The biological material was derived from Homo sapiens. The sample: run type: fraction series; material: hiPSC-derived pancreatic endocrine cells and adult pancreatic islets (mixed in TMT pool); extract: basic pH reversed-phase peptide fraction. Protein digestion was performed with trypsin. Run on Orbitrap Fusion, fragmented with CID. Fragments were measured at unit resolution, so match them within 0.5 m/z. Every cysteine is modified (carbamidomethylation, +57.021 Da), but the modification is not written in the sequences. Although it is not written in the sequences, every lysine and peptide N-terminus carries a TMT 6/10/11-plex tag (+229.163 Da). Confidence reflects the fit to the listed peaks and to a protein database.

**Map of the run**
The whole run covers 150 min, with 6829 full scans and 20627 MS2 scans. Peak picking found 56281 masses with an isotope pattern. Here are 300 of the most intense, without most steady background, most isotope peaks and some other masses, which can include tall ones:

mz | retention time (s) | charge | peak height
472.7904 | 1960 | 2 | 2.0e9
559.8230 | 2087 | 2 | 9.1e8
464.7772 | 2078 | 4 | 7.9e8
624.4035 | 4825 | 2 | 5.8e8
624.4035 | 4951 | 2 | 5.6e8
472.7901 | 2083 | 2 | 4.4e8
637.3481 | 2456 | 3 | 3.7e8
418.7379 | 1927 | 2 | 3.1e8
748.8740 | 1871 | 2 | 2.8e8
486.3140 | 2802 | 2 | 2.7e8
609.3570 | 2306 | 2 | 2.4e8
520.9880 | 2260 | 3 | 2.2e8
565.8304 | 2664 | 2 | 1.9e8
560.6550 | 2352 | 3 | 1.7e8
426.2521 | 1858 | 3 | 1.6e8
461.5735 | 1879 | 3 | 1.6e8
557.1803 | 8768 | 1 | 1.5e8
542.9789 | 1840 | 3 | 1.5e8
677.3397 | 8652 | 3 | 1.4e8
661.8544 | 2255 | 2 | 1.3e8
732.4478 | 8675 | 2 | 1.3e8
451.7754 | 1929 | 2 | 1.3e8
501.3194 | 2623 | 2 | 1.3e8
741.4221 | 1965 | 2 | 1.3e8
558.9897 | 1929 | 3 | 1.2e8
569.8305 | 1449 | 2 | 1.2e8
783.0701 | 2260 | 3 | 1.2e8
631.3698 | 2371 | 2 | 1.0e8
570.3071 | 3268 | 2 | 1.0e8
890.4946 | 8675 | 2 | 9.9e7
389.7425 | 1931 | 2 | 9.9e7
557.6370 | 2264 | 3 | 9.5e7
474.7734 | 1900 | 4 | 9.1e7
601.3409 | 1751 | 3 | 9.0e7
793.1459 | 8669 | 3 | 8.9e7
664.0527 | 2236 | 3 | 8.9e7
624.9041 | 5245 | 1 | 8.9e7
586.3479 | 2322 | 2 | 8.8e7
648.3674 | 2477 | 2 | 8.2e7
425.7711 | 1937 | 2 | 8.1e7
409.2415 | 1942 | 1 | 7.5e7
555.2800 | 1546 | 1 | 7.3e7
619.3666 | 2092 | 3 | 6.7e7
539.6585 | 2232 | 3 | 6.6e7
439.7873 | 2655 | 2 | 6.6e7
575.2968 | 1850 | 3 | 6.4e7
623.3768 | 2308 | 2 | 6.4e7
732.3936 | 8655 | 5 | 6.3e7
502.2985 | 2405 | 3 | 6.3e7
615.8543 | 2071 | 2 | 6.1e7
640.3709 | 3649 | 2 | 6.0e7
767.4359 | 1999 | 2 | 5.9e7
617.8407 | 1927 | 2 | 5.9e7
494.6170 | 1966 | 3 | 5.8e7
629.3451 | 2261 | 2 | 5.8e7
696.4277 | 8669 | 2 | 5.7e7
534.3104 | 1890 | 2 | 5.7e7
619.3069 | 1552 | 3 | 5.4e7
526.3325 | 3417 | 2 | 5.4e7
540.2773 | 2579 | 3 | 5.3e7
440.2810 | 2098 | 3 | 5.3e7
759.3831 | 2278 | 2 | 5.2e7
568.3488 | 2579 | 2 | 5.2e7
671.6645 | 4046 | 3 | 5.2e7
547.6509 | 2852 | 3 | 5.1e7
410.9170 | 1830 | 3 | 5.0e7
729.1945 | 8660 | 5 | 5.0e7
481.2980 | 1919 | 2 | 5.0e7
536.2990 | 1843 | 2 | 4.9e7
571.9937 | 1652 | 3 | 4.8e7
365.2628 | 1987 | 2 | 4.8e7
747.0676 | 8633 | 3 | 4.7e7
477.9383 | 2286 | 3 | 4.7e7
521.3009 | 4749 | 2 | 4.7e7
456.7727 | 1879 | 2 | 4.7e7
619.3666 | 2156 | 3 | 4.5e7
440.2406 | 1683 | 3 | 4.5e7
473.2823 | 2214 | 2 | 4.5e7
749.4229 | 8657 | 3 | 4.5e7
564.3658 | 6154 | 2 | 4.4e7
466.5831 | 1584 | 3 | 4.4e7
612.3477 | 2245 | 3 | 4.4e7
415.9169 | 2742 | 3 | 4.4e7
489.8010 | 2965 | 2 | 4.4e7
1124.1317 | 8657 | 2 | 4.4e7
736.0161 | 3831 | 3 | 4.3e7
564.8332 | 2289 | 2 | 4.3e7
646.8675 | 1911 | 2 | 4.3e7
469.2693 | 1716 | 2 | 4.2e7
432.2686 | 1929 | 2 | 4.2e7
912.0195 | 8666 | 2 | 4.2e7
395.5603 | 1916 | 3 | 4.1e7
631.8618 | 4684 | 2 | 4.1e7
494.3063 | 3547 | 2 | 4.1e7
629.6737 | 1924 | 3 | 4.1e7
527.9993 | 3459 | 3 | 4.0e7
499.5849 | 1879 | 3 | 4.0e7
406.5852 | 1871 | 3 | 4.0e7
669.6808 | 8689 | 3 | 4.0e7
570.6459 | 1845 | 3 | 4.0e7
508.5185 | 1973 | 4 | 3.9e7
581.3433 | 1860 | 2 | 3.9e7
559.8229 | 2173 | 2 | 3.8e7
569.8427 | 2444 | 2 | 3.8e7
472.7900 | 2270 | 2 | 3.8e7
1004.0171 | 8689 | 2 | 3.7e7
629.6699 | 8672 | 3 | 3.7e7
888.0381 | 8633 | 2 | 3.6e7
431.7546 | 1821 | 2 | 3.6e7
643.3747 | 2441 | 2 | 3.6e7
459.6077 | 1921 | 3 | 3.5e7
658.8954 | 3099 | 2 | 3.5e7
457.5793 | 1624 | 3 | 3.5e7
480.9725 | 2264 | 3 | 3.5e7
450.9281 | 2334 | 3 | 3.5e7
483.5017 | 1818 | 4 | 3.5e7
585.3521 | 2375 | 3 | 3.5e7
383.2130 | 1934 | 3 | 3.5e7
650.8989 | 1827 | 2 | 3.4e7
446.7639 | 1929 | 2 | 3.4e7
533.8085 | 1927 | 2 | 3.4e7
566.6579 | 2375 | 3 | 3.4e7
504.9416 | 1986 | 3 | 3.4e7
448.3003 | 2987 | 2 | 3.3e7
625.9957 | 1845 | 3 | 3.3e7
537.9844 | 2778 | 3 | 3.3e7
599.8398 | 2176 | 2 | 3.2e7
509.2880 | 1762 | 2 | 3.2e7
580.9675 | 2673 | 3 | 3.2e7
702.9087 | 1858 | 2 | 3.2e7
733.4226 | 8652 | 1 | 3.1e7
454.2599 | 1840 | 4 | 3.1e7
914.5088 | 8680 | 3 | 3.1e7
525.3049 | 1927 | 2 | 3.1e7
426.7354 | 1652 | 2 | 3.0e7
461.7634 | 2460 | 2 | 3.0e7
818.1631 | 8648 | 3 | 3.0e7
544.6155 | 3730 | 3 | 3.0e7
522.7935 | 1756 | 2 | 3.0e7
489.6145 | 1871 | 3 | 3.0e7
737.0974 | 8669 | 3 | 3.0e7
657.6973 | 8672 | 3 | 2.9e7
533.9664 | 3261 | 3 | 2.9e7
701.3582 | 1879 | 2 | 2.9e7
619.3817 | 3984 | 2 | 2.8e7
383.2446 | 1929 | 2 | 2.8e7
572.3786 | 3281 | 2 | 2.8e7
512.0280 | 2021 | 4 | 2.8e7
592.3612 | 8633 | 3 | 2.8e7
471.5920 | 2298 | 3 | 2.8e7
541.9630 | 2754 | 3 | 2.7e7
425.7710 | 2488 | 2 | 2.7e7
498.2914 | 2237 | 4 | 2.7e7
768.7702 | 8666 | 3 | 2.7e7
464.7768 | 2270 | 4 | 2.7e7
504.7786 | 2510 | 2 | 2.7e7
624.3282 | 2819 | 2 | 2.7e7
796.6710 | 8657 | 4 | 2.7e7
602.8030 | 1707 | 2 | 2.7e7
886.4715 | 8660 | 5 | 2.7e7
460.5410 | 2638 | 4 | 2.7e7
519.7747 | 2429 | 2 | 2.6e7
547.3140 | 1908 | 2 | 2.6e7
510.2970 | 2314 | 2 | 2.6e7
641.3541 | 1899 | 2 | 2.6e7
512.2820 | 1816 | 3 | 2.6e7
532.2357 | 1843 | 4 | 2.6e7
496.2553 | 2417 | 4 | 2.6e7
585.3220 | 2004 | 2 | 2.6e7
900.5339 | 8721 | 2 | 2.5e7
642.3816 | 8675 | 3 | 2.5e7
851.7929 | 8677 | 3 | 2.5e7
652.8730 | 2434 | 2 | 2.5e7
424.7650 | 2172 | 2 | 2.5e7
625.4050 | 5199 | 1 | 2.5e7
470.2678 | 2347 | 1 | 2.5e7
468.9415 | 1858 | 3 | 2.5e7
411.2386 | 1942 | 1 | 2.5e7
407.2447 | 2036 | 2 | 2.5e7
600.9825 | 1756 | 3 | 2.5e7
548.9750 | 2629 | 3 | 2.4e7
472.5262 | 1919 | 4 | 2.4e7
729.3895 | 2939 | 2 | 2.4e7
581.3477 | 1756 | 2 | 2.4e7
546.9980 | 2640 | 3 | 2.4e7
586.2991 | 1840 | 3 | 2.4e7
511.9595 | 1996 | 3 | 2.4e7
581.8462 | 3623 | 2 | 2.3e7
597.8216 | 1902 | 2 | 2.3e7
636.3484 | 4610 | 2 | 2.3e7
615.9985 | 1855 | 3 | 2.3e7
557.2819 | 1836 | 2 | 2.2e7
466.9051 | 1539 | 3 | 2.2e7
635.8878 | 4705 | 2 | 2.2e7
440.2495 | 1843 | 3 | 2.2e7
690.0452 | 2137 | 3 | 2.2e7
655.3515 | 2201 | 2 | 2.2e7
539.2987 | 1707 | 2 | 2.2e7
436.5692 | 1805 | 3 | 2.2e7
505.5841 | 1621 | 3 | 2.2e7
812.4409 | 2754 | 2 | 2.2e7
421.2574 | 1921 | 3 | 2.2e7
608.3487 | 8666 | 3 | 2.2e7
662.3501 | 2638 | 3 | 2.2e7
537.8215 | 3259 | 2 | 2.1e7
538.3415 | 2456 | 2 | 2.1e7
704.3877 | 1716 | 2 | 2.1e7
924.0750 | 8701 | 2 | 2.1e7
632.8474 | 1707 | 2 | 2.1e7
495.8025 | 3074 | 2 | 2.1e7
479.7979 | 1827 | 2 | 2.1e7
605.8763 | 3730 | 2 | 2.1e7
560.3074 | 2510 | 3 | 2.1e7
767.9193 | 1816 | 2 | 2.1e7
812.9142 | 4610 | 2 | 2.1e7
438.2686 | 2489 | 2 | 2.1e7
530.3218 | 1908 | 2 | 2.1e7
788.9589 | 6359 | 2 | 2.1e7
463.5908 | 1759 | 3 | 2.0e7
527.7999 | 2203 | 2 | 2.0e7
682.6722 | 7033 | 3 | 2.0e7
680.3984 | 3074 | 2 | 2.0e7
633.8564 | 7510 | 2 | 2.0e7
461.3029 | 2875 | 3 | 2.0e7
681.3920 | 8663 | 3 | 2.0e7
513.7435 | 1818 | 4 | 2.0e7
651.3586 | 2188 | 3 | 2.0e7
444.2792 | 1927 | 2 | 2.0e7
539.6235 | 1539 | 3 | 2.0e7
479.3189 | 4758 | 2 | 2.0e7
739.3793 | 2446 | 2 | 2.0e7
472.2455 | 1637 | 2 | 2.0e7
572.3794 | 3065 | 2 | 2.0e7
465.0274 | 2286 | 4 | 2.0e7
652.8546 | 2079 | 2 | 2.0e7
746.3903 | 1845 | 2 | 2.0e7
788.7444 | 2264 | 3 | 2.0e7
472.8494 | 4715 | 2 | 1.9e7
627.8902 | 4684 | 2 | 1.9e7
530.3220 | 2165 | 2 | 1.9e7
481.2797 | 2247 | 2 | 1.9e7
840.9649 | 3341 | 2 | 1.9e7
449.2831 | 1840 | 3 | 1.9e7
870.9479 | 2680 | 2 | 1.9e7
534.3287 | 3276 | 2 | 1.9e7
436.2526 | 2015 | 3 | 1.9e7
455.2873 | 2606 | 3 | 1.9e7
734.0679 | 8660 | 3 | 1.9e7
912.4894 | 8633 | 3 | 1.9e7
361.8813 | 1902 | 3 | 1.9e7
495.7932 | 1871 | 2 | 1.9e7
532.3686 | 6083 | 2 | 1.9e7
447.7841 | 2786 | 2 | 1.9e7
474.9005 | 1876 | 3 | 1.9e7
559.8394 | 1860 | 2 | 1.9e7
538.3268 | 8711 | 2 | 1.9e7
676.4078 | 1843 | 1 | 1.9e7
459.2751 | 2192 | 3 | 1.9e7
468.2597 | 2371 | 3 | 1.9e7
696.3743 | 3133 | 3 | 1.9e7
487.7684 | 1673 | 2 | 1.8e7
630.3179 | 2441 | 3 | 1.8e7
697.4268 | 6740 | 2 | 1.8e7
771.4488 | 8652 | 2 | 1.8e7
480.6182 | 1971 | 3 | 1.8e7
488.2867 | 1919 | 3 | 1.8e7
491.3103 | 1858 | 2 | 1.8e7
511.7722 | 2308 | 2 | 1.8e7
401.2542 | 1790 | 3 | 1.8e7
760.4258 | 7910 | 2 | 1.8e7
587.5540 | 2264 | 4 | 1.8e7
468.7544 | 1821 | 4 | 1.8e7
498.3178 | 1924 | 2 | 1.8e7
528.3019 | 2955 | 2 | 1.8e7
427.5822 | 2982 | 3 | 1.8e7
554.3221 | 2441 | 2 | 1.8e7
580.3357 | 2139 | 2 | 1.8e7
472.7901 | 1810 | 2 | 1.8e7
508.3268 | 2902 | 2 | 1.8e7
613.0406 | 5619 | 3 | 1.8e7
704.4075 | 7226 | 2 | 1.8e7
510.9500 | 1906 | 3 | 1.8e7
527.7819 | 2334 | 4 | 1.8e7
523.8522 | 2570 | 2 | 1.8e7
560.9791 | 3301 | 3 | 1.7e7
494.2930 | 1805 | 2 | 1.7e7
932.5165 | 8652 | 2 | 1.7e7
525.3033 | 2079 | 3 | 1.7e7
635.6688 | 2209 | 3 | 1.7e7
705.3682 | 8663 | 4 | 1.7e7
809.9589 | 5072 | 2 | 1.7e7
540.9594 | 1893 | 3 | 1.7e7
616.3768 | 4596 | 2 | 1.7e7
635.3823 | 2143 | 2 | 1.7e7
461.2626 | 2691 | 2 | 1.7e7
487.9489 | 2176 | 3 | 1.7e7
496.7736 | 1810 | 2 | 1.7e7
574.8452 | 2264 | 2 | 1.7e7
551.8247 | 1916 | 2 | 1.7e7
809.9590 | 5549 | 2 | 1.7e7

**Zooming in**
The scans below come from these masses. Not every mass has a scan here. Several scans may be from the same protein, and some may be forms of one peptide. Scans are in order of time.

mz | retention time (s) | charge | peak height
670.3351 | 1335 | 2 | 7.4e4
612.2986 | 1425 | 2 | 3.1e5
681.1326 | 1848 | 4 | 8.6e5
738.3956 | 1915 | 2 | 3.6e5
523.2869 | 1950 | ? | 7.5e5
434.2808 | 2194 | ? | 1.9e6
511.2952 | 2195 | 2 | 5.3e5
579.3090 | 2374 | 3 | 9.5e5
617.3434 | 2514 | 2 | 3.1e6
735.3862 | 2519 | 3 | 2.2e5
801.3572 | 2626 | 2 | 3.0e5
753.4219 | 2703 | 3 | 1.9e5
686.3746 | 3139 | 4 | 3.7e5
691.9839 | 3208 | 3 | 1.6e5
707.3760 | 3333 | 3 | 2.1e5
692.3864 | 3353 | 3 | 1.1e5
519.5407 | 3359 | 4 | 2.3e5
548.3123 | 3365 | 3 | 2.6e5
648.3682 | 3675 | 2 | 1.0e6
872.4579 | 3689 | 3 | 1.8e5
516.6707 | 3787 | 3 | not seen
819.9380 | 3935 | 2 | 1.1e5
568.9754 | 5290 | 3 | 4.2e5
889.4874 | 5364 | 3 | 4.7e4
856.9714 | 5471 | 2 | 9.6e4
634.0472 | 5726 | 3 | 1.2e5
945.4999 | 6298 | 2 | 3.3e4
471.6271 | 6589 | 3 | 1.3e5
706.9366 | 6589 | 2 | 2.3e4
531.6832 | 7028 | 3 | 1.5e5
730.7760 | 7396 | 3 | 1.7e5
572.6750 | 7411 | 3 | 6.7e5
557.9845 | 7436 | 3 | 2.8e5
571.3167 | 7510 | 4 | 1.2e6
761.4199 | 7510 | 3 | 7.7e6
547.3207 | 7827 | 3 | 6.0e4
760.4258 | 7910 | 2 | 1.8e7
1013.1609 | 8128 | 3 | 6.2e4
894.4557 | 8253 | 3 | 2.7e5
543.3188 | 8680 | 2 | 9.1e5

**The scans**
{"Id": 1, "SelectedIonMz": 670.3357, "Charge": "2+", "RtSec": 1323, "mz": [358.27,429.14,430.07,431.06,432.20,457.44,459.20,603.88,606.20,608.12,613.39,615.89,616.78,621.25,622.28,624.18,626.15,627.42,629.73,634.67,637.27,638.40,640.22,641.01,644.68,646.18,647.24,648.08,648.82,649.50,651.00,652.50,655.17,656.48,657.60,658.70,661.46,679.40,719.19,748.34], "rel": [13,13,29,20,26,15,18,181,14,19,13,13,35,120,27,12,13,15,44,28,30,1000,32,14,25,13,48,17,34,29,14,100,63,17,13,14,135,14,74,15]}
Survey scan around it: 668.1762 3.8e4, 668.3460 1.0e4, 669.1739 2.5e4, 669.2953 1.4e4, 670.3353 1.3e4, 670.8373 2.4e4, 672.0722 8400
Potential peptides:
  NYPGSCGLSR, probability 0.25
Interpreted peaks:
m/z 432.20: y4
m/z 719.19: y7-17

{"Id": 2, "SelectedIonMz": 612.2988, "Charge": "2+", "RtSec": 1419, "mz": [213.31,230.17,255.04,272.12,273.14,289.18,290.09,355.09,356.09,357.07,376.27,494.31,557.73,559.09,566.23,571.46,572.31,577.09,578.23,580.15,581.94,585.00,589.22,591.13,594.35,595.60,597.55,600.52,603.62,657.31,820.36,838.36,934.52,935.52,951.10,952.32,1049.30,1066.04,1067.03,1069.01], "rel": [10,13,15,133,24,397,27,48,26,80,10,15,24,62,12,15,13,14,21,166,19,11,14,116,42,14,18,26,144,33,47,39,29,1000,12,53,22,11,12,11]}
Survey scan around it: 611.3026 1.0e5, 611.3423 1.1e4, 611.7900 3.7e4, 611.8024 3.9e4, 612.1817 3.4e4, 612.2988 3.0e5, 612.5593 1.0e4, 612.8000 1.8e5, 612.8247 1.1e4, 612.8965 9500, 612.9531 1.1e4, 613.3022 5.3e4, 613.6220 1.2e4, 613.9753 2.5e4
Potential peptides:
  TYYYN[Deamidated]NR, probability 0.95
Interpreted peaks:
m/z 289.18: y2
m/z 494.31: b2
m/z 657.31: b3
m/z 820.36: b4
m/z 935.52: b5
m/z 272.12: y2-17
m/z 603.62: p-18^2+

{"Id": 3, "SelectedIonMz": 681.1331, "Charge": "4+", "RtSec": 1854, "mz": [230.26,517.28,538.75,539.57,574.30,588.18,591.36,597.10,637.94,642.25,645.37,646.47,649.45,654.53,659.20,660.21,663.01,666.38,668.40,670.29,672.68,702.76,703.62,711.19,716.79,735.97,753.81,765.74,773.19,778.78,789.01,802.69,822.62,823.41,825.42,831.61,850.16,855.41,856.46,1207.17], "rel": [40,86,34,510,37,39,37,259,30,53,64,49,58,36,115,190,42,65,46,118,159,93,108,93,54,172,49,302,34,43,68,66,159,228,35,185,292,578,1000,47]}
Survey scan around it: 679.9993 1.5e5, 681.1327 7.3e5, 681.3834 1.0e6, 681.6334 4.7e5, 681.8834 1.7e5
Potential peptides:
  SAEGPSTTKPDDKEQSK, probability 0.99
Interpreted peaks:
m/z 591.36: y3
m/z 539.57: y5^2+
m/z 597.10: y6^2+
m/z 654.53: y7^2+
m/z 702.76: y8^2+
m/z 735.97: y14^3+
m/z 802.69: y16^3+
m/z 517.28: b3
m/z 659.20: b9^2+
m/z 765.74: b11^2+
m/z 823.41: b12^2+

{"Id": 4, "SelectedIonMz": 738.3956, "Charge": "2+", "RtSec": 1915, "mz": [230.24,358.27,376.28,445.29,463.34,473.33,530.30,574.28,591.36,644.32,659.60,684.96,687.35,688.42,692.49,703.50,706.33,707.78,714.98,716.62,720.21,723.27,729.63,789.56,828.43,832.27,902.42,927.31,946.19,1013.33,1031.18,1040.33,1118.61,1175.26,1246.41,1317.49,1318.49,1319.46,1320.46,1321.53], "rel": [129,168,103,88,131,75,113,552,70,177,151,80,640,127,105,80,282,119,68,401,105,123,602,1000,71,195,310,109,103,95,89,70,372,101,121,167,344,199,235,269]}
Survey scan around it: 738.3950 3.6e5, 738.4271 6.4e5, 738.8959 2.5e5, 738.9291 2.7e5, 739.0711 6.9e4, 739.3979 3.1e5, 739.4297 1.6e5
Potential peptides:
  ATQNPSVLTCR, probability 0.99
Interpreted peaks:
m/z 832.27: y7
m/z 946.19: y8
m/z 1175.26: y10
m/z 530.30: b3
m/z 644.32: b4
m/z 828.43: b6
m/z 927.31: b7
m/z 1040.33: b8
m/z 723.27: b5-18
m/z 729.63: p-18^2+

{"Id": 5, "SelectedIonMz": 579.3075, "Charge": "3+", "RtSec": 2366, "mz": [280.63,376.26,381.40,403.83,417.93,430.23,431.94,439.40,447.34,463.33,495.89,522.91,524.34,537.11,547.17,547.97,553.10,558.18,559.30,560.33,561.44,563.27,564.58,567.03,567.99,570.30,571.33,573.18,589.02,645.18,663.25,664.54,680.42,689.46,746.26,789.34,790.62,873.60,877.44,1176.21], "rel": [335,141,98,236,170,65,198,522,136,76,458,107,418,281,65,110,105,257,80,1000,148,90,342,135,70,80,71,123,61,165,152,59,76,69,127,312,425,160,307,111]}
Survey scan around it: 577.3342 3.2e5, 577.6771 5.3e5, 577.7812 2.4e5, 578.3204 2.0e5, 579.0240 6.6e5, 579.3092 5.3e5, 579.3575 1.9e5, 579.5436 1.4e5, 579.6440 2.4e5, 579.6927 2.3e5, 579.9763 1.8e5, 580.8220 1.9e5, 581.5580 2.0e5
Potential peptides:
  M[Oxidation]PM[Oxidation]NAALGEPSK, probability 0.99
Interpreted peaks:
m/z 376.26: y1
m/z 463.33: y2
m/z 560.33: y3
m/z 280.63: y3^2+
m/z 689.46: y4
m/z 746.26: y5
m/z 558.18: y9^2+
m/z 680.42: y11^2+
m/z 403.83: b5^2+
m/z 877.44: b6
m/z 439.40: b6^2+
m/z 495.89: b7^2+
m/z 524.34: b8^2+
m/z 589.02: b9^2+
m/z 789.34: b5-17
m/z 561.44: y3 13C

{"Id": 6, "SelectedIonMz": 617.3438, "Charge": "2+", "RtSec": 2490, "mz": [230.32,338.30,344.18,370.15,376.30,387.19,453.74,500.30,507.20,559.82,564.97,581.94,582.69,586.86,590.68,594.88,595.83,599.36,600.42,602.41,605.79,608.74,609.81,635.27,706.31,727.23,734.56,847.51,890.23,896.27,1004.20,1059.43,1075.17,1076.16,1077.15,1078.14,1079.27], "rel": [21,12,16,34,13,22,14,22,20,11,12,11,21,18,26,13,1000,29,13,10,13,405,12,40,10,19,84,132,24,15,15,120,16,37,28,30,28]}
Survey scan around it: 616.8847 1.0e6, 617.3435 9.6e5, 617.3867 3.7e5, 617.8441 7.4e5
Potential peptides:
  NYQVLPDR, probability 0.99
Interpreted peaks:
m/z 387.19: y3
m/z 500.30: y4
m/z 599.36: y5
m/z 507.20: b2
m/z 635.27: b3
m/z 734.56: b4
m/z 847.51: b5
m/z 1059.43: b7
m/z 370.15: y3-17
m/z 608.74: p-18^2+
m/z 600.42: y5 13C

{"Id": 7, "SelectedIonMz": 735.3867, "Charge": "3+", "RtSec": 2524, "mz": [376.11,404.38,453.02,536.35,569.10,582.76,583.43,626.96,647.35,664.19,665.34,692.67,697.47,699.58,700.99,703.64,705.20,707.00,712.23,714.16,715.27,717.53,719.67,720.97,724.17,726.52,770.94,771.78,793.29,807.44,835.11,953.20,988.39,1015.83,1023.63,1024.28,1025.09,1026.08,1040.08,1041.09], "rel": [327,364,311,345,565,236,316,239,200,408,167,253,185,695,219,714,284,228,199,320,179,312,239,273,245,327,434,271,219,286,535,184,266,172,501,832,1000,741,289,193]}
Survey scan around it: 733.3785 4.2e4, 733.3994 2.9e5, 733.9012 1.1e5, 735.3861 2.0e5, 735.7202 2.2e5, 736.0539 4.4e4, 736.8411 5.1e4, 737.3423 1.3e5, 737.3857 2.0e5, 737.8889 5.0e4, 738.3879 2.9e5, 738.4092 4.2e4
Potential peptides:
  KYGPPYSCEQCK, probability 0.99
Interpreted peaks:
m/z 376.11: y1
m/z 536.35: y2
m/z 664.19: y3
m/z 793.29: y4
m/z 953.20: y5
m/z 699.58: y9^2+
m/z 807.44: b3
m/z 404.38: b3^2+
m/z 453.02: b4^2+
m/z 582.76: b6^2+
m/z 770.94: b9^2+
m/z 835.11: b10^2+
m/z 697.47: b8-18^2+
m/z 665.34: y3 13C

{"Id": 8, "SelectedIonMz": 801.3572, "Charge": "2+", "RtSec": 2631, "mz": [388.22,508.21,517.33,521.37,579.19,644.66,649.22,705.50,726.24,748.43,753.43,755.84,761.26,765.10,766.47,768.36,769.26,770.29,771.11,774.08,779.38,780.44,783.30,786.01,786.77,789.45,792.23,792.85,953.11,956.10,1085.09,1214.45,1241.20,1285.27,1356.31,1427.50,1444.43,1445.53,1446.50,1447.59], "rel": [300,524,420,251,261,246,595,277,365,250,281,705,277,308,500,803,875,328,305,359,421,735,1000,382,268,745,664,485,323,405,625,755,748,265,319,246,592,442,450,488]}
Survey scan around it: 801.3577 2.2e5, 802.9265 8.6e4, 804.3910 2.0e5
Potential peptides:
  MCQFCEEAAAR, probability 0.99
Interpreted peaks:
m/z 388.22: y4
m/z 517.33: y5
m/z 953.11: y8
m/z 1241.20: y10
m/z 521.37: b2
m/z 649.22: b3
m/z 956.10: b5
m/z 1085.09: b6
m/z 1214.45: b7
m/z 1285.27: b8
m/z 1356.31: b9
m/z 1427.50: b10
m/z 792.23: p-18^2+

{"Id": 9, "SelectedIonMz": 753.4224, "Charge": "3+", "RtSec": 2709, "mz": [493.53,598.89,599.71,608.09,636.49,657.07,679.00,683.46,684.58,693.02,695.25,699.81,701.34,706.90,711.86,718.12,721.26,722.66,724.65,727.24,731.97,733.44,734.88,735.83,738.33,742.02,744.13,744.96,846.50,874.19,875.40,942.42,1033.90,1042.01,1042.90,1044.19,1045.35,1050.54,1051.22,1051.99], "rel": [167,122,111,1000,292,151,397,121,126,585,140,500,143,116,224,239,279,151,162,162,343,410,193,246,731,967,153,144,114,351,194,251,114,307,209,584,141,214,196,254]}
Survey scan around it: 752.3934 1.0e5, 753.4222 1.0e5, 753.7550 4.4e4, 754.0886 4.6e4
Potential peptides:
  QRLDKDGIPVSSEAER, probability 0.90
Interpreted peaks:
m/z 874.19: y8
m/z 1044.19: y10
m/z 742.02: b4
m/z 608.09: b6^2+
m/z 693.02: b8^2+
m/z 1045.35: y10 13C

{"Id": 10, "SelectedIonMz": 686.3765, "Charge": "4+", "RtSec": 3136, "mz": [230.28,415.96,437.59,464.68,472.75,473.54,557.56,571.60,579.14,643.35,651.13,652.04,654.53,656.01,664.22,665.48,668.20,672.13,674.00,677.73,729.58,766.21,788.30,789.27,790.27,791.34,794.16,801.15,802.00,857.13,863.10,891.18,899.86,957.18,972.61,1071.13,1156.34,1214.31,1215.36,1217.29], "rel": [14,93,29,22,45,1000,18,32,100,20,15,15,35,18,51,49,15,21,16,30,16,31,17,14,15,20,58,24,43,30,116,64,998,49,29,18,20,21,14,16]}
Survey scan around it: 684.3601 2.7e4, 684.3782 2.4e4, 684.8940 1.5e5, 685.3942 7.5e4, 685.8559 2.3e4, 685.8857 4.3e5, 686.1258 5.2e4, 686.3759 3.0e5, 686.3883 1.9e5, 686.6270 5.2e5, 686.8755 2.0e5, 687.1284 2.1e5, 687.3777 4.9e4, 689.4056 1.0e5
Potential peptides:
  QKDDPVANMEPVQGENKR, probability 0.90
Interpreted peaks:
m/z 579.14: y8^2+
m/z 643.35: y9^2+
m/z 766.21: y11^2+
m/z 899.86: y14^2+
m/z 957.18: y15^2+
m/z 415.96: b3^2+
m/z 473.54: b4^2+
m/z 571.60: b6^2+
m/z 664.22: b8^2+
m/z 794.16: b10^2+

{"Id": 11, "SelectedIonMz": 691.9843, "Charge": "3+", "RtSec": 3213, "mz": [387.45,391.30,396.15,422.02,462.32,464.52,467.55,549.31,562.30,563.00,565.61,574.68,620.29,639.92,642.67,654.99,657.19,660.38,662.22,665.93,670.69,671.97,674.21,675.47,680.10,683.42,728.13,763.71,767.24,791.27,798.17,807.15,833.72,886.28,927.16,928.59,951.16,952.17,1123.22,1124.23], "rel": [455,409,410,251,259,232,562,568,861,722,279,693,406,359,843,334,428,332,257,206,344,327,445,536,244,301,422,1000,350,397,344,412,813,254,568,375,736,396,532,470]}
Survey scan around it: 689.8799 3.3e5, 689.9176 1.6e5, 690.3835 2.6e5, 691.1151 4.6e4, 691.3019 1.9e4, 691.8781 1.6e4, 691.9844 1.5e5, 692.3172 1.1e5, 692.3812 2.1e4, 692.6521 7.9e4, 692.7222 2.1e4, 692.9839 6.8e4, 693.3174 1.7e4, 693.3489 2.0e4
Potential peptides:
  AGCTATCPVCFASASER, probability 0.99
Interpreted peaks:
m/z 391.30: y3
m/z 462.32: y4
m/z 549.31: y5
m/z 620.29: y6
m/z 767.24: y7
m/z 927.16: y8
m/z 464.52: y8^2+
m/z 1123.22: y10
m/z 562.30: y10^2+
m/z 642.67: y11^2+
m/z 791.27: b6
m/z 951.16: b7
m/z 574.68: b9^2+
m/z 763.71: b12^2+
m/z 807.15: b13^2+
m/z 886.28: b15^2+
m/z 662.22: a5
m/z 565.61: b9-18^2+ or b9-17^2+
m/z 728.13: y13^2+ or b11^2+
m/z 952.17: b7 13C
m/z 1124.23: y10 13C

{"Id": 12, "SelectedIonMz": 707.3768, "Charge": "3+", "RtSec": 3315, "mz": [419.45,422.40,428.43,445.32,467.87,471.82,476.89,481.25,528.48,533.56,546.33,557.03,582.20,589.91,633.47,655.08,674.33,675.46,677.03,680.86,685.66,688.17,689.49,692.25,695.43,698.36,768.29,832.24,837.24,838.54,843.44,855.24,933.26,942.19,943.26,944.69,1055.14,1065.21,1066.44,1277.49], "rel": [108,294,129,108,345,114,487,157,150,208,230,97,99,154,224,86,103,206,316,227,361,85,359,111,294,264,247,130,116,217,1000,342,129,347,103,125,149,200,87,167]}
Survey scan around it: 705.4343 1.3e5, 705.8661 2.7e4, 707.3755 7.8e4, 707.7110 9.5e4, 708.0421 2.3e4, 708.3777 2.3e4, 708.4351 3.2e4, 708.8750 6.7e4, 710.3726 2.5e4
Potential peptides:
  QSPPESPILVHCSAGVGR, probability 0.90
Interpreted peaks:
m/z 546.33: y6
m/z 843.44: y8
m/z 942.19: y9
m/z 471.82: y9^2+
m/z 528.48: y10^2+
m/z 633.47: y12^2+
m/z 677.03: y13^2+
m/z 838.54: y16^2+
m/z 768.29: b5
m/z 855.24: b6
m/z 1065.21: b8
m/z 589.91: b9^2+
m/z 1277.49: b10
m/z 944.69: b16^2+
m/z 688.17: y7-18
m/z 837.24: b6-18
m/z 422.40: y12^3+ or y8^2+
m/z 943.26: y9 13C

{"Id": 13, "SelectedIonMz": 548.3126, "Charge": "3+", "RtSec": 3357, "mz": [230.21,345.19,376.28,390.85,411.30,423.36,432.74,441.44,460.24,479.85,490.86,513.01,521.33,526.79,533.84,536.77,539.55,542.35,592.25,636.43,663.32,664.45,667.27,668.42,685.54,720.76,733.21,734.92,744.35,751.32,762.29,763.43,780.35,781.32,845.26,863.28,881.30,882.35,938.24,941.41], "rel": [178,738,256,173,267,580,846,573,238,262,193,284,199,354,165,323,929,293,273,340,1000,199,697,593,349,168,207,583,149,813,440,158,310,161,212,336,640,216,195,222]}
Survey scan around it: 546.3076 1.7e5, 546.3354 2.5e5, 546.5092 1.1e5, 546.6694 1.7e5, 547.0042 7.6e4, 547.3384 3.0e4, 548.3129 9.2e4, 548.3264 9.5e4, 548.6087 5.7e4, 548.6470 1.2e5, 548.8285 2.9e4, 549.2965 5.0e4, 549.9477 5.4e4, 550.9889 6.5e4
Potential peptides:
  FTNAVTLQQHVR, probability 0.99
Interpreted peaks:
m/z 411.30: y3
m/z 667.27: y5
m/z 780.35: y6
m/z 390.85: y6^2+
m/z 881.30: y7
m/z 441.44: y7^2+
m/z 490.86: y8^2+
m/z 526.79: y9^2+
m/z 592.25: b3
m/z 663.32: b4
m/z 762.29: b5
m/z 863.28: b6
m/z 685.54: b10^2+
m/z 734.92: b11^2+
m/z 521.33: y4-18
m/z 460.24: b2-18
m/z 744.35: b5-18
m/z 479.85: b7-18^2+
m/z 423.36: b6-18^2+ or y11^3+
m/z 542.35: p-18^3+
m/z 664.45: b4 13C
m/z 763.43: b5 13C
m/z 781.32: y6 13C
m/z 882.35: y7 13C

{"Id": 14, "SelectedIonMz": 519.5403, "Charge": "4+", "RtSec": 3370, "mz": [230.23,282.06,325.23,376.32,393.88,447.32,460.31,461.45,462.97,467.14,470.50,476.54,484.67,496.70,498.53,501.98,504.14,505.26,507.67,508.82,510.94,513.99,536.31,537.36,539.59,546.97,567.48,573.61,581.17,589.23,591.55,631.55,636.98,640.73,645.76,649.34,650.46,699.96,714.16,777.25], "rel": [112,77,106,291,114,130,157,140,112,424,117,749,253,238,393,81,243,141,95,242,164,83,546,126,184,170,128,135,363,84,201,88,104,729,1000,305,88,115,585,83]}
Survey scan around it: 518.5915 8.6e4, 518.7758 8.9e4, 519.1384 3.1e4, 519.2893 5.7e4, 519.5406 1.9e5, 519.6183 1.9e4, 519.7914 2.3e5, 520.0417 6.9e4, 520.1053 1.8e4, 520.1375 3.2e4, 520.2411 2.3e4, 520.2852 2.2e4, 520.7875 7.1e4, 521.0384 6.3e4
Potential peptides:
  DDETIKEHLCK, probability 0.99
Interpreted peaks:
m/z 376.32: y1
m/z 536.31: y2
m/z 649.34: y3
m/z 325.23: y3^2+
m/z 462.97: y7^3+
m/z 539.59: y9^3+
m/z 460.31: b2
m/z 589.23: b3
m/z 581.17: b6^2+
m/z 645.76: b7^2+
m/z 714.16: b8^2+
m/z 476.54: b8^3+
m/z 537.36: y2 13C
m/z 650.46: y3 13C

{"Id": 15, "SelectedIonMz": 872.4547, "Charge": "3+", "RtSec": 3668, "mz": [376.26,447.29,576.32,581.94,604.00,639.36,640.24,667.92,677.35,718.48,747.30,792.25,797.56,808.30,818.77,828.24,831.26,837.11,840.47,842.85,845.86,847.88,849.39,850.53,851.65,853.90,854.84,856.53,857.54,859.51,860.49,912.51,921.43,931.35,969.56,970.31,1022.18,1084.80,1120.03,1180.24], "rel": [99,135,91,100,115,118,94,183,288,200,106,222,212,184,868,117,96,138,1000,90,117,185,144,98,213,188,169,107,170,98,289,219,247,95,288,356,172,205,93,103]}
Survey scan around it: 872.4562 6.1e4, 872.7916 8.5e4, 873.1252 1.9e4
Potential peptides:
  ERFGIVTSSAGTGTTEDTEAK, probability 0.99
Interpreted peaks:
m/z 376.26: y1
m/z 447.29: y2
m/z 576.32: y3
m/z 677.35: y4
m/z 921.43: y6
m/z 842.85: y15^2+
m/z 604.00: b9^2+
m/z 639.36: b10^2+
m/z 667.92: b11^2+
m/z 718.48: b12^2+
m/z 797.56: b14^2+
m/z 847.88: b15^2+
m/z 912.51: b16^2+
m/z 970.31: b17^2+
m/z 792.25: y14^2+ or y5

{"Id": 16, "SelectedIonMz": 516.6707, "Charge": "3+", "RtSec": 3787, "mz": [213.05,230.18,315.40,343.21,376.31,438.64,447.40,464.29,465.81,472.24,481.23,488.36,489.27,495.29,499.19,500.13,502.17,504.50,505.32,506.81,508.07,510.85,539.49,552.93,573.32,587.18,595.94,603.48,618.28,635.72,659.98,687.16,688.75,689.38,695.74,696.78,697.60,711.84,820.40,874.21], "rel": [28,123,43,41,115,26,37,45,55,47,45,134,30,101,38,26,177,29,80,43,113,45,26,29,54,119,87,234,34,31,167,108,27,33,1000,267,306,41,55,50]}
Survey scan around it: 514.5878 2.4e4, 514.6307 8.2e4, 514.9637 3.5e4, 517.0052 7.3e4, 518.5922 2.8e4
Potential peptides:
  ITEKLEK, probability 0.99
Interpreted peaks:
m/z 376.31: y1
m/z 505.32: y2
m/z 618.28: y3
m/z 552.93: y5^2+
m/z 603.48: y6^2+
m/z 343.21: b1
m/z 573.32: b3
m/z 465.81: b4^2+
m/z 587.18: b6^2+
m/z 315.40: a1
m/z 488.36: y4^2+ or y2-17
m/z 510.85: p-18^3+

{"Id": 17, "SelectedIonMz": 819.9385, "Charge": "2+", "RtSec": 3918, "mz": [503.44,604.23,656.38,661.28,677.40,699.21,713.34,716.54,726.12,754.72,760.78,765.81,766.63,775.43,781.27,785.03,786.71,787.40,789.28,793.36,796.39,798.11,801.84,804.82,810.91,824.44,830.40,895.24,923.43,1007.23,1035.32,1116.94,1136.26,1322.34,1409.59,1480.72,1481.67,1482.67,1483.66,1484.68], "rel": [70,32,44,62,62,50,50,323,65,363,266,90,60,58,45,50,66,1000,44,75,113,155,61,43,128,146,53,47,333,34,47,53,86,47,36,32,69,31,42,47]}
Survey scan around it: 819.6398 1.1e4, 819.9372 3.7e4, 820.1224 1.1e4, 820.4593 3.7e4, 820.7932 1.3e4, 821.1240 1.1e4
Potential peptides:
  SGETGYVPPAYLR, probability 0.99
Interpreted peaks:
m/z 716.54: y6
m/z 503.44: b3
m/z 604.23: b4
m/z 661.28: b5
m/z 824.44: b6
m/z 923.43: b7
m/z 796.39: a6
m/z 810.91: p-18^2+

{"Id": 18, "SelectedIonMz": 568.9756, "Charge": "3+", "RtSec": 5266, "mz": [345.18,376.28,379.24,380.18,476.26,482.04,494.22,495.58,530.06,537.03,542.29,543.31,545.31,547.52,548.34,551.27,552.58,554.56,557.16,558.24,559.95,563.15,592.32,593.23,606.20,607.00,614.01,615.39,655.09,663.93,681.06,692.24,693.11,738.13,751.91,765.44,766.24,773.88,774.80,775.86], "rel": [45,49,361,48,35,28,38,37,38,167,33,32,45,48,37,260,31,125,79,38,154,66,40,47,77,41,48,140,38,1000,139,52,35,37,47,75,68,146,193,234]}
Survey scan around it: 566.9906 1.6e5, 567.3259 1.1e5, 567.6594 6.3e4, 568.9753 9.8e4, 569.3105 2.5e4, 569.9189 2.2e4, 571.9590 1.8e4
Potential peptides:
  DFTFNKDGFR, probability 0.99
Interpreted peaks:
m/z 379.24: y3
m/z 494.22: y4
m/z 681.06: y9^2+
m/z 345.18: b1
m/z 593.23: b3
m/z 663.93: b7^2+
m/z 380.18: y3 13C

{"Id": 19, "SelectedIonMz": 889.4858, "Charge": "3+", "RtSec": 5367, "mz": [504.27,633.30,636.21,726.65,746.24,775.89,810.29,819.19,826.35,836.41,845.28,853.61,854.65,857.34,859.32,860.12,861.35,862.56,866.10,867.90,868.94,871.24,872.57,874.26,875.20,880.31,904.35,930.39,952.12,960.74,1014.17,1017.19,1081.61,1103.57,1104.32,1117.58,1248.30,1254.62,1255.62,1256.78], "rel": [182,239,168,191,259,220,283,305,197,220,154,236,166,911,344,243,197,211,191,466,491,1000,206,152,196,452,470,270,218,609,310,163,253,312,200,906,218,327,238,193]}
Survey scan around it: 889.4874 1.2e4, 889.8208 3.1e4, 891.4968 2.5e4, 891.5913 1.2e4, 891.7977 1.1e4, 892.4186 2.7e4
Potential peptides:
  DDSGSGSKTEQSVALLEQK, probability 0.90
Interpreted peaks:
m/z 504.27: y2
m/z 633.30: y3
m/z 746.24: y4
m/z 859.32: y5
m/z 930.39: y6
m/z 1104.32: y17^2+
m/z 775.89: b11^2+
m/z 819.19: b12^2+
m/z 868.94: b13^2+
m/z 904.35: b14^2+
m/z 960.74: b15^2+
m/z 1017.19: b16^2+
m/z 810.29: b12-18^2+
m/z 860.12: y5 13C

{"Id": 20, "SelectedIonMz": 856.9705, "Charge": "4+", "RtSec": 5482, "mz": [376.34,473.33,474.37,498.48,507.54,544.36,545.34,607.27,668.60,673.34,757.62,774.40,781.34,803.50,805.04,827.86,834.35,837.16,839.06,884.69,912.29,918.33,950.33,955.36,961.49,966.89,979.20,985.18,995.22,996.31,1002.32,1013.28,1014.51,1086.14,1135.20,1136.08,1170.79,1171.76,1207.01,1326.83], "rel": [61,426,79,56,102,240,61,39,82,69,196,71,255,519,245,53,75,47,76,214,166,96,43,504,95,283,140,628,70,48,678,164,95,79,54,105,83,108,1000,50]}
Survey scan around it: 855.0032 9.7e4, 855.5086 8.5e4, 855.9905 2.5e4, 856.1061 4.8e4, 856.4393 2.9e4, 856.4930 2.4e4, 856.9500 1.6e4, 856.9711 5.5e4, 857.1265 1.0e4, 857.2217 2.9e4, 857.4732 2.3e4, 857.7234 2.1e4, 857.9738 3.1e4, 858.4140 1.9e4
Potential peptides:
  ALQRPSAAAPQAEN[Deamidated]GPAAAPAVAAPAATEAPK, probability 0.80
Interpreted peaks:
m/z 376.34: y1
m/z 473.33: y2
m/z 544.36: y3
m/z 673.34: y4
m/z 774.40: y5
m/z 1013.28: y8
m/z 507.54: y8^2+
m/z 966.89: b18^2+
m/z 1002.32: b19^2+
m/z 1086.14: b21^2+
m/z 1136.08: b22^2+
m/z 1207.01: b24^2+
m/z 474.37: y2 13C
m/z 545.34: y3 13C

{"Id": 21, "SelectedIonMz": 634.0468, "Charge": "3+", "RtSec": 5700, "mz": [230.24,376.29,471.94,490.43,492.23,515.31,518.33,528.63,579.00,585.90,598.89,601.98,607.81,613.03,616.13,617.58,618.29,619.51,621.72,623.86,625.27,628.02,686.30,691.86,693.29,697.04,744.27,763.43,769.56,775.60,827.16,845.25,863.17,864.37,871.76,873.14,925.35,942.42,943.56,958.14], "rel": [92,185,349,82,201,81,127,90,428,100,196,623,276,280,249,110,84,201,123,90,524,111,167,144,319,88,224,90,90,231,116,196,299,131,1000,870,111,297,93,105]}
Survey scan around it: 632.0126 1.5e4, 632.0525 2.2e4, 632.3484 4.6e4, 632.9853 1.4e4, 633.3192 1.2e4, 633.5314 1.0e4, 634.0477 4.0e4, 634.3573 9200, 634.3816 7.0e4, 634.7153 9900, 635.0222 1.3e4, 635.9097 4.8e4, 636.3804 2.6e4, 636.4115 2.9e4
Potential peptides:
  GGSSPETLPSLLKR, probability 0.90
Interpreted peaks:
m/z 942.42: y6
m/z 471.94: y6^2+
m/z 579.00: y8^2+
m/z 691.86: y10^2+
m/z 518.33: b4
m/z 744.27: b6
m/z 528.63: y7^2+ or b9^2+
m/z 845.25: b7 or y5
m/z 943.56: y6 13C

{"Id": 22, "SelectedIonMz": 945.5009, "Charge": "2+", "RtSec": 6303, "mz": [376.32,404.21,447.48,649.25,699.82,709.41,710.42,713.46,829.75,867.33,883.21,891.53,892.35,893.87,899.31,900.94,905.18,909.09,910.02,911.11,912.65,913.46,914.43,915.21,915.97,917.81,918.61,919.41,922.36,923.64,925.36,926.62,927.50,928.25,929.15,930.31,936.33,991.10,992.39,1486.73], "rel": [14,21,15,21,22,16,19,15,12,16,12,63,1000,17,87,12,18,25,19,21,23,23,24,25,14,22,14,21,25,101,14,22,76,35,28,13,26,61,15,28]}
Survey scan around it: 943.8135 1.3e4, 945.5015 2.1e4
Potential peptides:
  FDREVDIGIPDATGR, probability 0.90
Interpreted peaks:
m/z 404.21: y4
m/z 899.31: y9
m/z 699.82: y13^2+
m/z 1486.73: b11
m/z 936.33: p-18^2+

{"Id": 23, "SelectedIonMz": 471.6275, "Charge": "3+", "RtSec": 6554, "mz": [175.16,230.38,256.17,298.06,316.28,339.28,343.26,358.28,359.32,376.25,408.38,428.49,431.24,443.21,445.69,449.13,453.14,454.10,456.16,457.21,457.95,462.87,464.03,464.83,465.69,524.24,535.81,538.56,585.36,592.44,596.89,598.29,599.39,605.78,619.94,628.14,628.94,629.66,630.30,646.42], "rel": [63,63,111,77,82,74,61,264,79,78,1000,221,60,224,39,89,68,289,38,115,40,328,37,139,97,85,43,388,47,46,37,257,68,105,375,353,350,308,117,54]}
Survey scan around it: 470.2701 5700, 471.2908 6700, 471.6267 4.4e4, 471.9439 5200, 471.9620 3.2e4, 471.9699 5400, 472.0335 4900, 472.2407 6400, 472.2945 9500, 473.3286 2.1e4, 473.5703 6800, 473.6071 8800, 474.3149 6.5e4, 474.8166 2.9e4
Potential peptides:
  LKDLFYR, probability 0.95
Interpreted peaks:
m/z 175.16: y1
m/z 598.29: y4
m/z 535.81: y6^2+
m/z 343.26: b1
m/z 408.38: b3^2+
m/z 464.83: b4^2+
m/z 538.56: b5^2+
m/z 619.94: b6^2+
m/z 599.39: y4 13C

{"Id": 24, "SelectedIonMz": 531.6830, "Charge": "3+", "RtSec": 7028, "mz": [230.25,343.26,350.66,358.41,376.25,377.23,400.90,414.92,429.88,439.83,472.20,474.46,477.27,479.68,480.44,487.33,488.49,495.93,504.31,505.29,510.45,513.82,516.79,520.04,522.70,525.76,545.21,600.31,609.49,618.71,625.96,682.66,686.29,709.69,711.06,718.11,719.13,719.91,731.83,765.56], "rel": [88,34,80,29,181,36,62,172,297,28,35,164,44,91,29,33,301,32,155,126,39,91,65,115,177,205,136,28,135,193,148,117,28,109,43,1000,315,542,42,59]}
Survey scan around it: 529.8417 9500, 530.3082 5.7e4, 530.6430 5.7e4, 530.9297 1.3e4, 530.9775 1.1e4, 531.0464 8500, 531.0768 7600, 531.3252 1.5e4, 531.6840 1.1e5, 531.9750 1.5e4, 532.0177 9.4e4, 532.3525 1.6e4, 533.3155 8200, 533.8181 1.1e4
Potential peptides:
  LKQFLEK, probability 0.99
Interpreted peaks:
m/z 376.25: y1
m/z 765.56: y4
m/z 625.96: y6^2+
m/z 343.26: b1
m/z 414.92: b3^2+
m/z 488.49: b4^2+
m/z 545.21: b5^2+
m/z 609.49: b6^2+
m/z 487.33: y2-18
m/z 525.76: p-18^3+
m/z 377.23: y1 13C

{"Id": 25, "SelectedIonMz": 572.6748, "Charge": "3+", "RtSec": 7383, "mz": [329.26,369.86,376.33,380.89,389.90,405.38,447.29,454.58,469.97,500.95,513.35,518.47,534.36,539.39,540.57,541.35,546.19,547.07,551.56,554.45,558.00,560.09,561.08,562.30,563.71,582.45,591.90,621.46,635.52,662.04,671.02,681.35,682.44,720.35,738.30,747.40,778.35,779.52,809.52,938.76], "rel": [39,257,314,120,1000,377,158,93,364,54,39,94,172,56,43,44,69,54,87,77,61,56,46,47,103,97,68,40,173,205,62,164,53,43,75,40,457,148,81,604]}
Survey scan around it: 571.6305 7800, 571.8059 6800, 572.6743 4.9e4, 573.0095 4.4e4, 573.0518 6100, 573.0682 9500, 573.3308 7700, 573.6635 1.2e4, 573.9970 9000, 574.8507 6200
Potential peptides:
  VPGVVGAEPFSAK, probability 0.99
Interpreted peaks:
m/z 376.33: y1
m/z 447.29: y2
m/z 534.36: y3
m/z 778.35: y5
m/z 389.90: y5^2+
m/z 454.58: y6^2+
m/z 329.26: b1
m/z 582.45: b4
m/z 738.30: b6
m/z 369.86: b6^2+
m/z 809.52: b7
m/z 405.38: b7^2+
m/z 938.76: b8
m/z 469.97: b8^2+
m/z 591.90: b10^2+
m/z 635.52: b11^2+
m/z 671.02: b12^2+
m/z 662.04: b12-18^2+
m/z 518.47: y8^2+ or b9^2+
m/z 681.35: y4 or b5
m/z 779.52: y5 13C

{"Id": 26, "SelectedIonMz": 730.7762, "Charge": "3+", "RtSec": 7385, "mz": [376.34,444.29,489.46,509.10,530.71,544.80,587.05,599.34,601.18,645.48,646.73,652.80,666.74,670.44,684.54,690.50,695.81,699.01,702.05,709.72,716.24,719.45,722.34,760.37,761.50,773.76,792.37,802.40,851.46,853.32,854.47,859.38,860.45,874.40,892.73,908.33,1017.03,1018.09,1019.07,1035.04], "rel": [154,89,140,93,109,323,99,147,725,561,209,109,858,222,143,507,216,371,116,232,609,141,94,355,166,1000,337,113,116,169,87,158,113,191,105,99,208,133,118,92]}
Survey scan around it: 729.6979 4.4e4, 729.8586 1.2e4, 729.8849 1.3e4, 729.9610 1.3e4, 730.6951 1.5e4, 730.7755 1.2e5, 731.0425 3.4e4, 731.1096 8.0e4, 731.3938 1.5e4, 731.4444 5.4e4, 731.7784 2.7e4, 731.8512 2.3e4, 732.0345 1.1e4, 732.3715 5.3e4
Potential peptides:
  VDKQSALMVN[Deamidated]GVLK, probability 0.98
Interpreted peaks:
m/z 376.34: y1
m/z 489.46: y2
m/z 645.48: y4
m/z 760.37: y5
m/z 859.38: y6
m/z 695.81: y11^2+
m/z 874.40: y12^2+
m/z 444.29: b2
m/z 509.10: b5^2+
m/z 544.80: b6^2+
m/z 601.18: b7^2+
m/z 666.74: b8^2+
m/z 716.24: b9^2+
m/z 773.76: b10^2+
m/z 802.40: b11^2+
m/z 851.46: b12^2+
m/z 908.33: b13^2+
m/z 761.50: y5 13C

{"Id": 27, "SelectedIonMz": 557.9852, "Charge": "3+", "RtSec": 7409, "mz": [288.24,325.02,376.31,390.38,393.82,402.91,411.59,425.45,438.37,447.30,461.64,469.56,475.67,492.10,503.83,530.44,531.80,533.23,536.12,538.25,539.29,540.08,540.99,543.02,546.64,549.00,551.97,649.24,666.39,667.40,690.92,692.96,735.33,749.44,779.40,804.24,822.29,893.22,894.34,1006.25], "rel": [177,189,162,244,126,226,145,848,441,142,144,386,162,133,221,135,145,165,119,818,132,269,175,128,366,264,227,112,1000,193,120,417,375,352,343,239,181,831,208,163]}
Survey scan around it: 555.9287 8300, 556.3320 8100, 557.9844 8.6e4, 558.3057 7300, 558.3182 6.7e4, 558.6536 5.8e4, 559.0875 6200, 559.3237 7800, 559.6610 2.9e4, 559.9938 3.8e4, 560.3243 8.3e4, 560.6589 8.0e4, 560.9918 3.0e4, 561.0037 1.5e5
Potential peptides:
  VFGSDSALQIHLR, probability 0.99
Interpreted peaks:
m/z 288.24: y2
m/z 538.25: y4
m/z 666.39: y5
m/z 779.40: y6
m/z 390.38: y6^2+
m/z 469.56: y8^2+
m/z 533.23: b3
m/z 735.33: b5
m/z 822.29: b6
m/z 411.59: b6^2+
m/z 893.22: b7
m/z 447.30: b7^2+
m/z 503.83: b8^2+
m/z 692.96: b11^2+
m/z 749.44: b12^2+
m/z 649.24: y5-17
m/z 402.91: b6-18^2+
m/z 438.37: b7-18^2+
m/z 425.45: y7^2+ or y3
m/z 551.97: p-18^3+
m/z 539.29: y4 13C
m/z 667.40: y5 13C
m/z 894.34: b7 13C

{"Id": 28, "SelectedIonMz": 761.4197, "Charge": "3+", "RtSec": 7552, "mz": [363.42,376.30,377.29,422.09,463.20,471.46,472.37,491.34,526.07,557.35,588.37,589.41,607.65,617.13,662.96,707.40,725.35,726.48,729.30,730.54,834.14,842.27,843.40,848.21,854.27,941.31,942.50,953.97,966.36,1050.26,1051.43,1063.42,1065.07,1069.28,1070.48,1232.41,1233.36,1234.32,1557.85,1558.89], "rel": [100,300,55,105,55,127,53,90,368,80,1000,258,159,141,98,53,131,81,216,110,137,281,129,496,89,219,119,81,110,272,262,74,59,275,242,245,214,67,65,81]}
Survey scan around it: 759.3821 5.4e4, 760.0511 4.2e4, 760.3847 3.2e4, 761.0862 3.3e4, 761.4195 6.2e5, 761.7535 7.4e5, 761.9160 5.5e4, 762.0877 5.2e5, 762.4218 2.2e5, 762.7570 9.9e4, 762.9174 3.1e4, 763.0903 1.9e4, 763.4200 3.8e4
Potential peptides:
  ELQELVQYPVEHPDK, probability 0.99
Interpreted peaks:
m/z 376.30: y1
m/z 491.34: y2
m/z 588.37: y3
m/z 725.35: y4
m/z 363.42: y4^2+
m/z 854.27: y5
m/z 1050.26: y7
m/z 729.30: b4
m/z 842.27: b5
m/z 941.31: b6
m/z 1069.28: b7
m/z 1232.41: b8
m/z 617.13: b8^2+
m/z 1557.85: b11
m/z 848.21: b12^2+
m/z 953.97: b14^2+
m/z 707.40: y4-18
m/z 526.07: y7^2+ or b7-18^2+
m/z 607.65: y8^2+ or b8-18^2+
m/z 377.29: y1 13C
m/z 589.41: y3 13C
m/z 726.48: y4 13C
m/z 843.40: b5 13C
m/z 942.50: b6 13C
m/z 1233.36: b8 13C

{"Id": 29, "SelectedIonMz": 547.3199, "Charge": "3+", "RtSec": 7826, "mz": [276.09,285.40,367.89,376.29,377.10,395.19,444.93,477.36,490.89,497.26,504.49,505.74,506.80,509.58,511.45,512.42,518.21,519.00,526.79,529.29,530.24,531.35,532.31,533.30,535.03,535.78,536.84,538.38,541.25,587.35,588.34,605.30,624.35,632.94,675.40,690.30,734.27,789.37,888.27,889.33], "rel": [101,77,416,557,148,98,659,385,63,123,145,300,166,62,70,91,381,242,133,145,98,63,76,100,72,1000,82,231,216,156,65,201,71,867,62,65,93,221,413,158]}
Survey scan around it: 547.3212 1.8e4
Potential peptides:
  SEPFVVFQTK, probability 0.99
Interpreted peaks:
m/z 376.29: y1
m/z 477.36: y2
m/z 605.30: y3
m/z 690.30: b4
m/z 789.37: b5
m/z 395.19: b5^2+
m/z 888.27: b6
m/z 444.93: b6^2+
m/z 518.21: b7^2+
m/z 632.94: b9^2+
m/z 587.35: y3-18
m/z 377.10: y1 13C
m/z 889.33: b6 13C

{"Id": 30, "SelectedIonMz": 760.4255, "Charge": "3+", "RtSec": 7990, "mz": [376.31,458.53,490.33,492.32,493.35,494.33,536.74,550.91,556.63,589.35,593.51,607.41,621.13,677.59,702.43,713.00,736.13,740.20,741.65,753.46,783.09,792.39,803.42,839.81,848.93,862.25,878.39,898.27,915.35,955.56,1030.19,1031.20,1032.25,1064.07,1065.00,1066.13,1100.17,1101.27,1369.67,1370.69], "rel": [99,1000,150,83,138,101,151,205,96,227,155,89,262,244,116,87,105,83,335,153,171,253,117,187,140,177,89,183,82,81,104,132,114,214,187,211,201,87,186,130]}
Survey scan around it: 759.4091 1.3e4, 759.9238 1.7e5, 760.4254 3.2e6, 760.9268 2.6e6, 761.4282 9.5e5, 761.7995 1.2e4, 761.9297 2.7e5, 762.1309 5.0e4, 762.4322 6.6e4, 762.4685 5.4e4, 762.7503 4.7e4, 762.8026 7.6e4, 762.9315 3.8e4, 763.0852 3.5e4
Potential peptides: unassigned

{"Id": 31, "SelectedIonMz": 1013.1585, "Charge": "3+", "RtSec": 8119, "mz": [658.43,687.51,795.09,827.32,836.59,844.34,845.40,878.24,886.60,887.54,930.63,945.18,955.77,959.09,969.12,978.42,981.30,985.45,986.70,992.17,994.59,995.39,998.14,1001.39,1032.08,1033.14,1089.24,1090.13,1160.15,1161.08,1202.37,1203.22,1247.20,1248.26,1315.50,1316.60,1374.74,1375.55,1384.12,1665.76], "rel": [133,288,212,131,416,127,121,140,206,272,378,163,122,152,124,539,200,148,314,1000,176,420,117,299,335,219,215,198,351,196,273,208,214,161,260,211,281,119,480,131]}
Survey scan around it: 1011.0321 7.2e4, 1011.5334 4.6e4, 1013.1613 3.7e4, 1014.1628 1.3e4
Potential peptides:
  LTLSGSDSVILGDTTTSGASDEEDGQPR, probability 0.90
Interpreted peaks:
m/z 945.18: y8
m/z 1032.08: y9
m/z 1160.15: y11
m/z 1247.20: y12
m/z 1089.24: b9
m/z 1202.37: b10
m/z 1315.50: b11
m/z 795.09: b14^2+
m/z 1384.12: b26^2+
m/z 886.60: b16-18^2+
m/z 1033.14: y9 13C
m/z 1161.08: y11 13C
m/z 1203.22: b10 13C
m/z 1248.26: y12 13C
m/z 1316.60: b11 13C

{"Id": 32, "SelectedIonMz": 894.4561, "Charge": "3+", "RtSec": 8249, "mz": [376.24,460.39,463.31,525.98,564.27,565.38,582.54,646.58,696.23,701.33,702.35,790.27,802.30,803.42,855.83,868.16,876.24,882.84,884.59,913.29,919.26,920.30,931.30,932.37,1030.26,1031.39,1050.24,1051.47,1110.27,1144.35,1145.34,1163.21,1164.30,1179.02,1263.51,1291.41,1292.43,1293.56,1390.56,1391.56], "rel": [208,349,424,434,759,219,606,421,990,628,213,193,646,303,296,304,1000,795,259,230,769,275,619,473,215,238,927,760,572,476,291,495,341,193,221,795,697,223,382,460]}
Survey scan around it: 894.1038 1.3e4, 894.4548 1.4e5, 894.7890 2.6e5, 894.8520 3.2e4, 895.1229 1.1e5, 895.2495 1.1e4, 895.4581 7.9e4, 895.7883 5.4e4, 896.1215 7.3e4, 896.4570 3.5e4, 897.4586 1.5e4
Potential peptides:
  SESQEEMLQVFNVETHTSK, probability 0.99
Interpreted peaks:
m/z 376.24: y1
m/z 463.31: y2
m/z 564.27: y3
m/z 701.33: y4
m/z 802.30: y5
m/z 931.30: y6
m/z 1030.26: y7
m/z 1144.35: y8
m/z 790.27: b5
m/z 919.26: b6
m/z 1050.24: b7
m/z 1163.21: b8
m/z 876.24: b13^2+
m/z 1110.27: b17^2+
m/z 913.29: y6-18
m/z 646.58: y9^2+ or b9^2+
m/z 696.23: y10^2+ or b10^2+
m/z 1291.41: y9 or b9
m/z 1390.56: y10 or b10
m/z 565.38: y3 13C
m/z 702.35: y4 13C
m/z 803.42: y5 13C
m/z 920.30: b6 13C
m/z 932.37: y6 13C
m/z 1164.30: b8 13C

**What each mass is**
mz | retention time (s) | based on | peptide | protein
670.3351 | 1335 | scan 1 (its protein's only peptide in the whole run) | NYPGSCGLSR (only a guess) | SH3TC2, if the peptide is right (rests on one peptide)
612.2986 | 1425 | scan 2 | TYYYN[Deamidated]NR | TCERG1
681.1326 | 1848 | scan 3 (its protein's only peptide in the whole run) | SAEGPSTTKPDDKEQSK | MAP6 (rests on one peptide)
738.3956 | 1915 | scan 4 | ATQNPSVLTCR | MSL2
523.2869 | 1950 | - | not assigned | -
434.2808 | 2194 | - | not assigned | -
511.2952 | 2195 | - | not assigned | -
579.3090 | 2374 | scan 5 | M[Oxidation]PM[Oxidation]NAALGEPSK | FREM2
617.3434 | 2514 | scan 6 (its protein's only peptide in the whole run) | NYQVLPDR | TRMT6 (rests on one peptide)
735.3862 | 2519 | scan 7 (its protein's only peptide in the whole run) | KYGPPYSCEQCK | FAM76A (rests on one peptide)
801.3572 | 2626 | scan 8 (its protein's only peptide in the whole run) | MCQFCEEAAAR | PIK3CD (rests on one peptide)
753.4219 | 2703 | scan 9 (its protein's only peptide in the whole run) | QRLDKDGIPVSSEAER | ERGIC3 (rests on one peptide)
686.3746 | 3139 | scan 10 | QKDDPVANMEPVQGENKR | DNAAF10
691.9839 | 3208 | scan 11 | AGCTATCPVCFASASER | KDM1B
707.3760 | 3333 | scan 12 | QSPPESPILVHCSAGVGR | PTPRJ
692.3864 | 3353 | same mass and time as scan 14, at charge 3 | DDETIKEHLCK | LDAH
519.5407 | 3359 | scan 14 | DDETIKEHLCK | LDAH
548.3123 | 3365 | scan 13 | FTNAVTLQQHVR | SALL2
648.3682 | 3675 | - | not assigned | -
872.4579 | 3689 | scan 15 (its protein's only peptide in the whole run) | ERFGIVTSSAGTGTTEDTEAK | SARNP (rests on one peptide)
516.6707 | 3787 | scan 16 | ITEKLEK | SMARCA4
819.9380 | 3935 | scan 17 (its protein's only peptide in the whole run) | SGETGYVPPAYLR | NCKIPSD (rests on one peptide)
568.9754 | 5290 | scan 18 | DFTFNKDGFR | GAA
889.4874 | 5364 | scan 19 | DDSGSGSKTEQSVALLEQK | MACF1
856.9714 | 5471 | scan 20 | ALQRPSAAAPQAEN[Deamidated]GPAAAPAVAAPAATEAPK (uncertain) | SART3, if the peptide is right
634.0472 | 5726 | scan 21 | GGSSPETLPSLLKR | MACF1
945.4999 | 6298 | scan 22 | FDREVDIGIPDATGR | VCP
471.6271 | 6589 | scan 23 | LKDLFYR | HIP1
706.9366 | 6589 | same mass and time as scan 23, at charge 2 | LKDLFYR | HIP1
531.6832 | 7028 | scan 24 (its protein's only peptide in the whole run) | LKQFLEK | GLE1 (rests on one peptide)
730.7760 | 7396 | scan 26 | VDKQSALMVN[Deamidated]GVLK | SMARCA4
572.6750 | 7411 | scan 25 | VPGVVGAEPFSAK | FREM2
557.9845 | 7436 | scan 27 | VFGSDSALQIHLR | SALL2 (or a close relative)
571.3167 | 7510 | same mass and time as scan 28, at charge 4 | ELQELVQYPVEHPDK | VCP
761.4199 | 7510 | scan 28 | ELQELVQYPVEHPDK | VCP
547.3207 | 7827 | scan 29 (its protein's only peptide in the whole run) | SEPFVVFQTK | TMEM132E (rests on one peptide)
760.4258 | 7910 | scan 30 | not assigned | -
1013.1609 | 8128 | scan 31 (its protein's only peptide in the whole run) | LTLSGSDSVILGDTTTSGASDEEDGQPR | SERINC3 (rests on one peptide)
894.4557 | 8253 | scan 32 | SESQEEMLQVFNVETHTSK | HEATR1
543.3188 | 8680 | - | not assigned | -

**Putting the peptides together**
- Scans 5 and 25: 2 peptides of FRAS1-related extracellular matrix protein 2 (FREM2, Q5SZK8). These scans cover residues 2104-2115 and 2513-2525 of its 3169 residues.
- Scans 13 and 27: 2 peptides of Sal-like protein 2 (SALL2, Q9Y467). These scans cover residues 381-393 and 700-711 of its 1007 residues. 1 of the peptides could also come from a close relative.
- Scans 16 and 26: 2 peptides of SWI/SNF-related matrix-associated actin-dependent regulator of chromatin subfamily A member 4 (SMARCA4, P51532). These scans cover residues 452-458 and 742-755 of its 1647 residues.
- Scans 19 and 21: 2 peptides of Microtubule-actin cross-linking factor 1, isoforms 1/2/3/4/5 (MACF1, Q9UPN3). These scans cover residues 3911-3924 and 6404-6422 of its 7388 residues.
- Scans 22 and 28: 2 peptides of Transitional endoplasmic reticulum ATPase (VCP, P55072). These scans cover residues 363-377 and 488-502 of its 806 residues.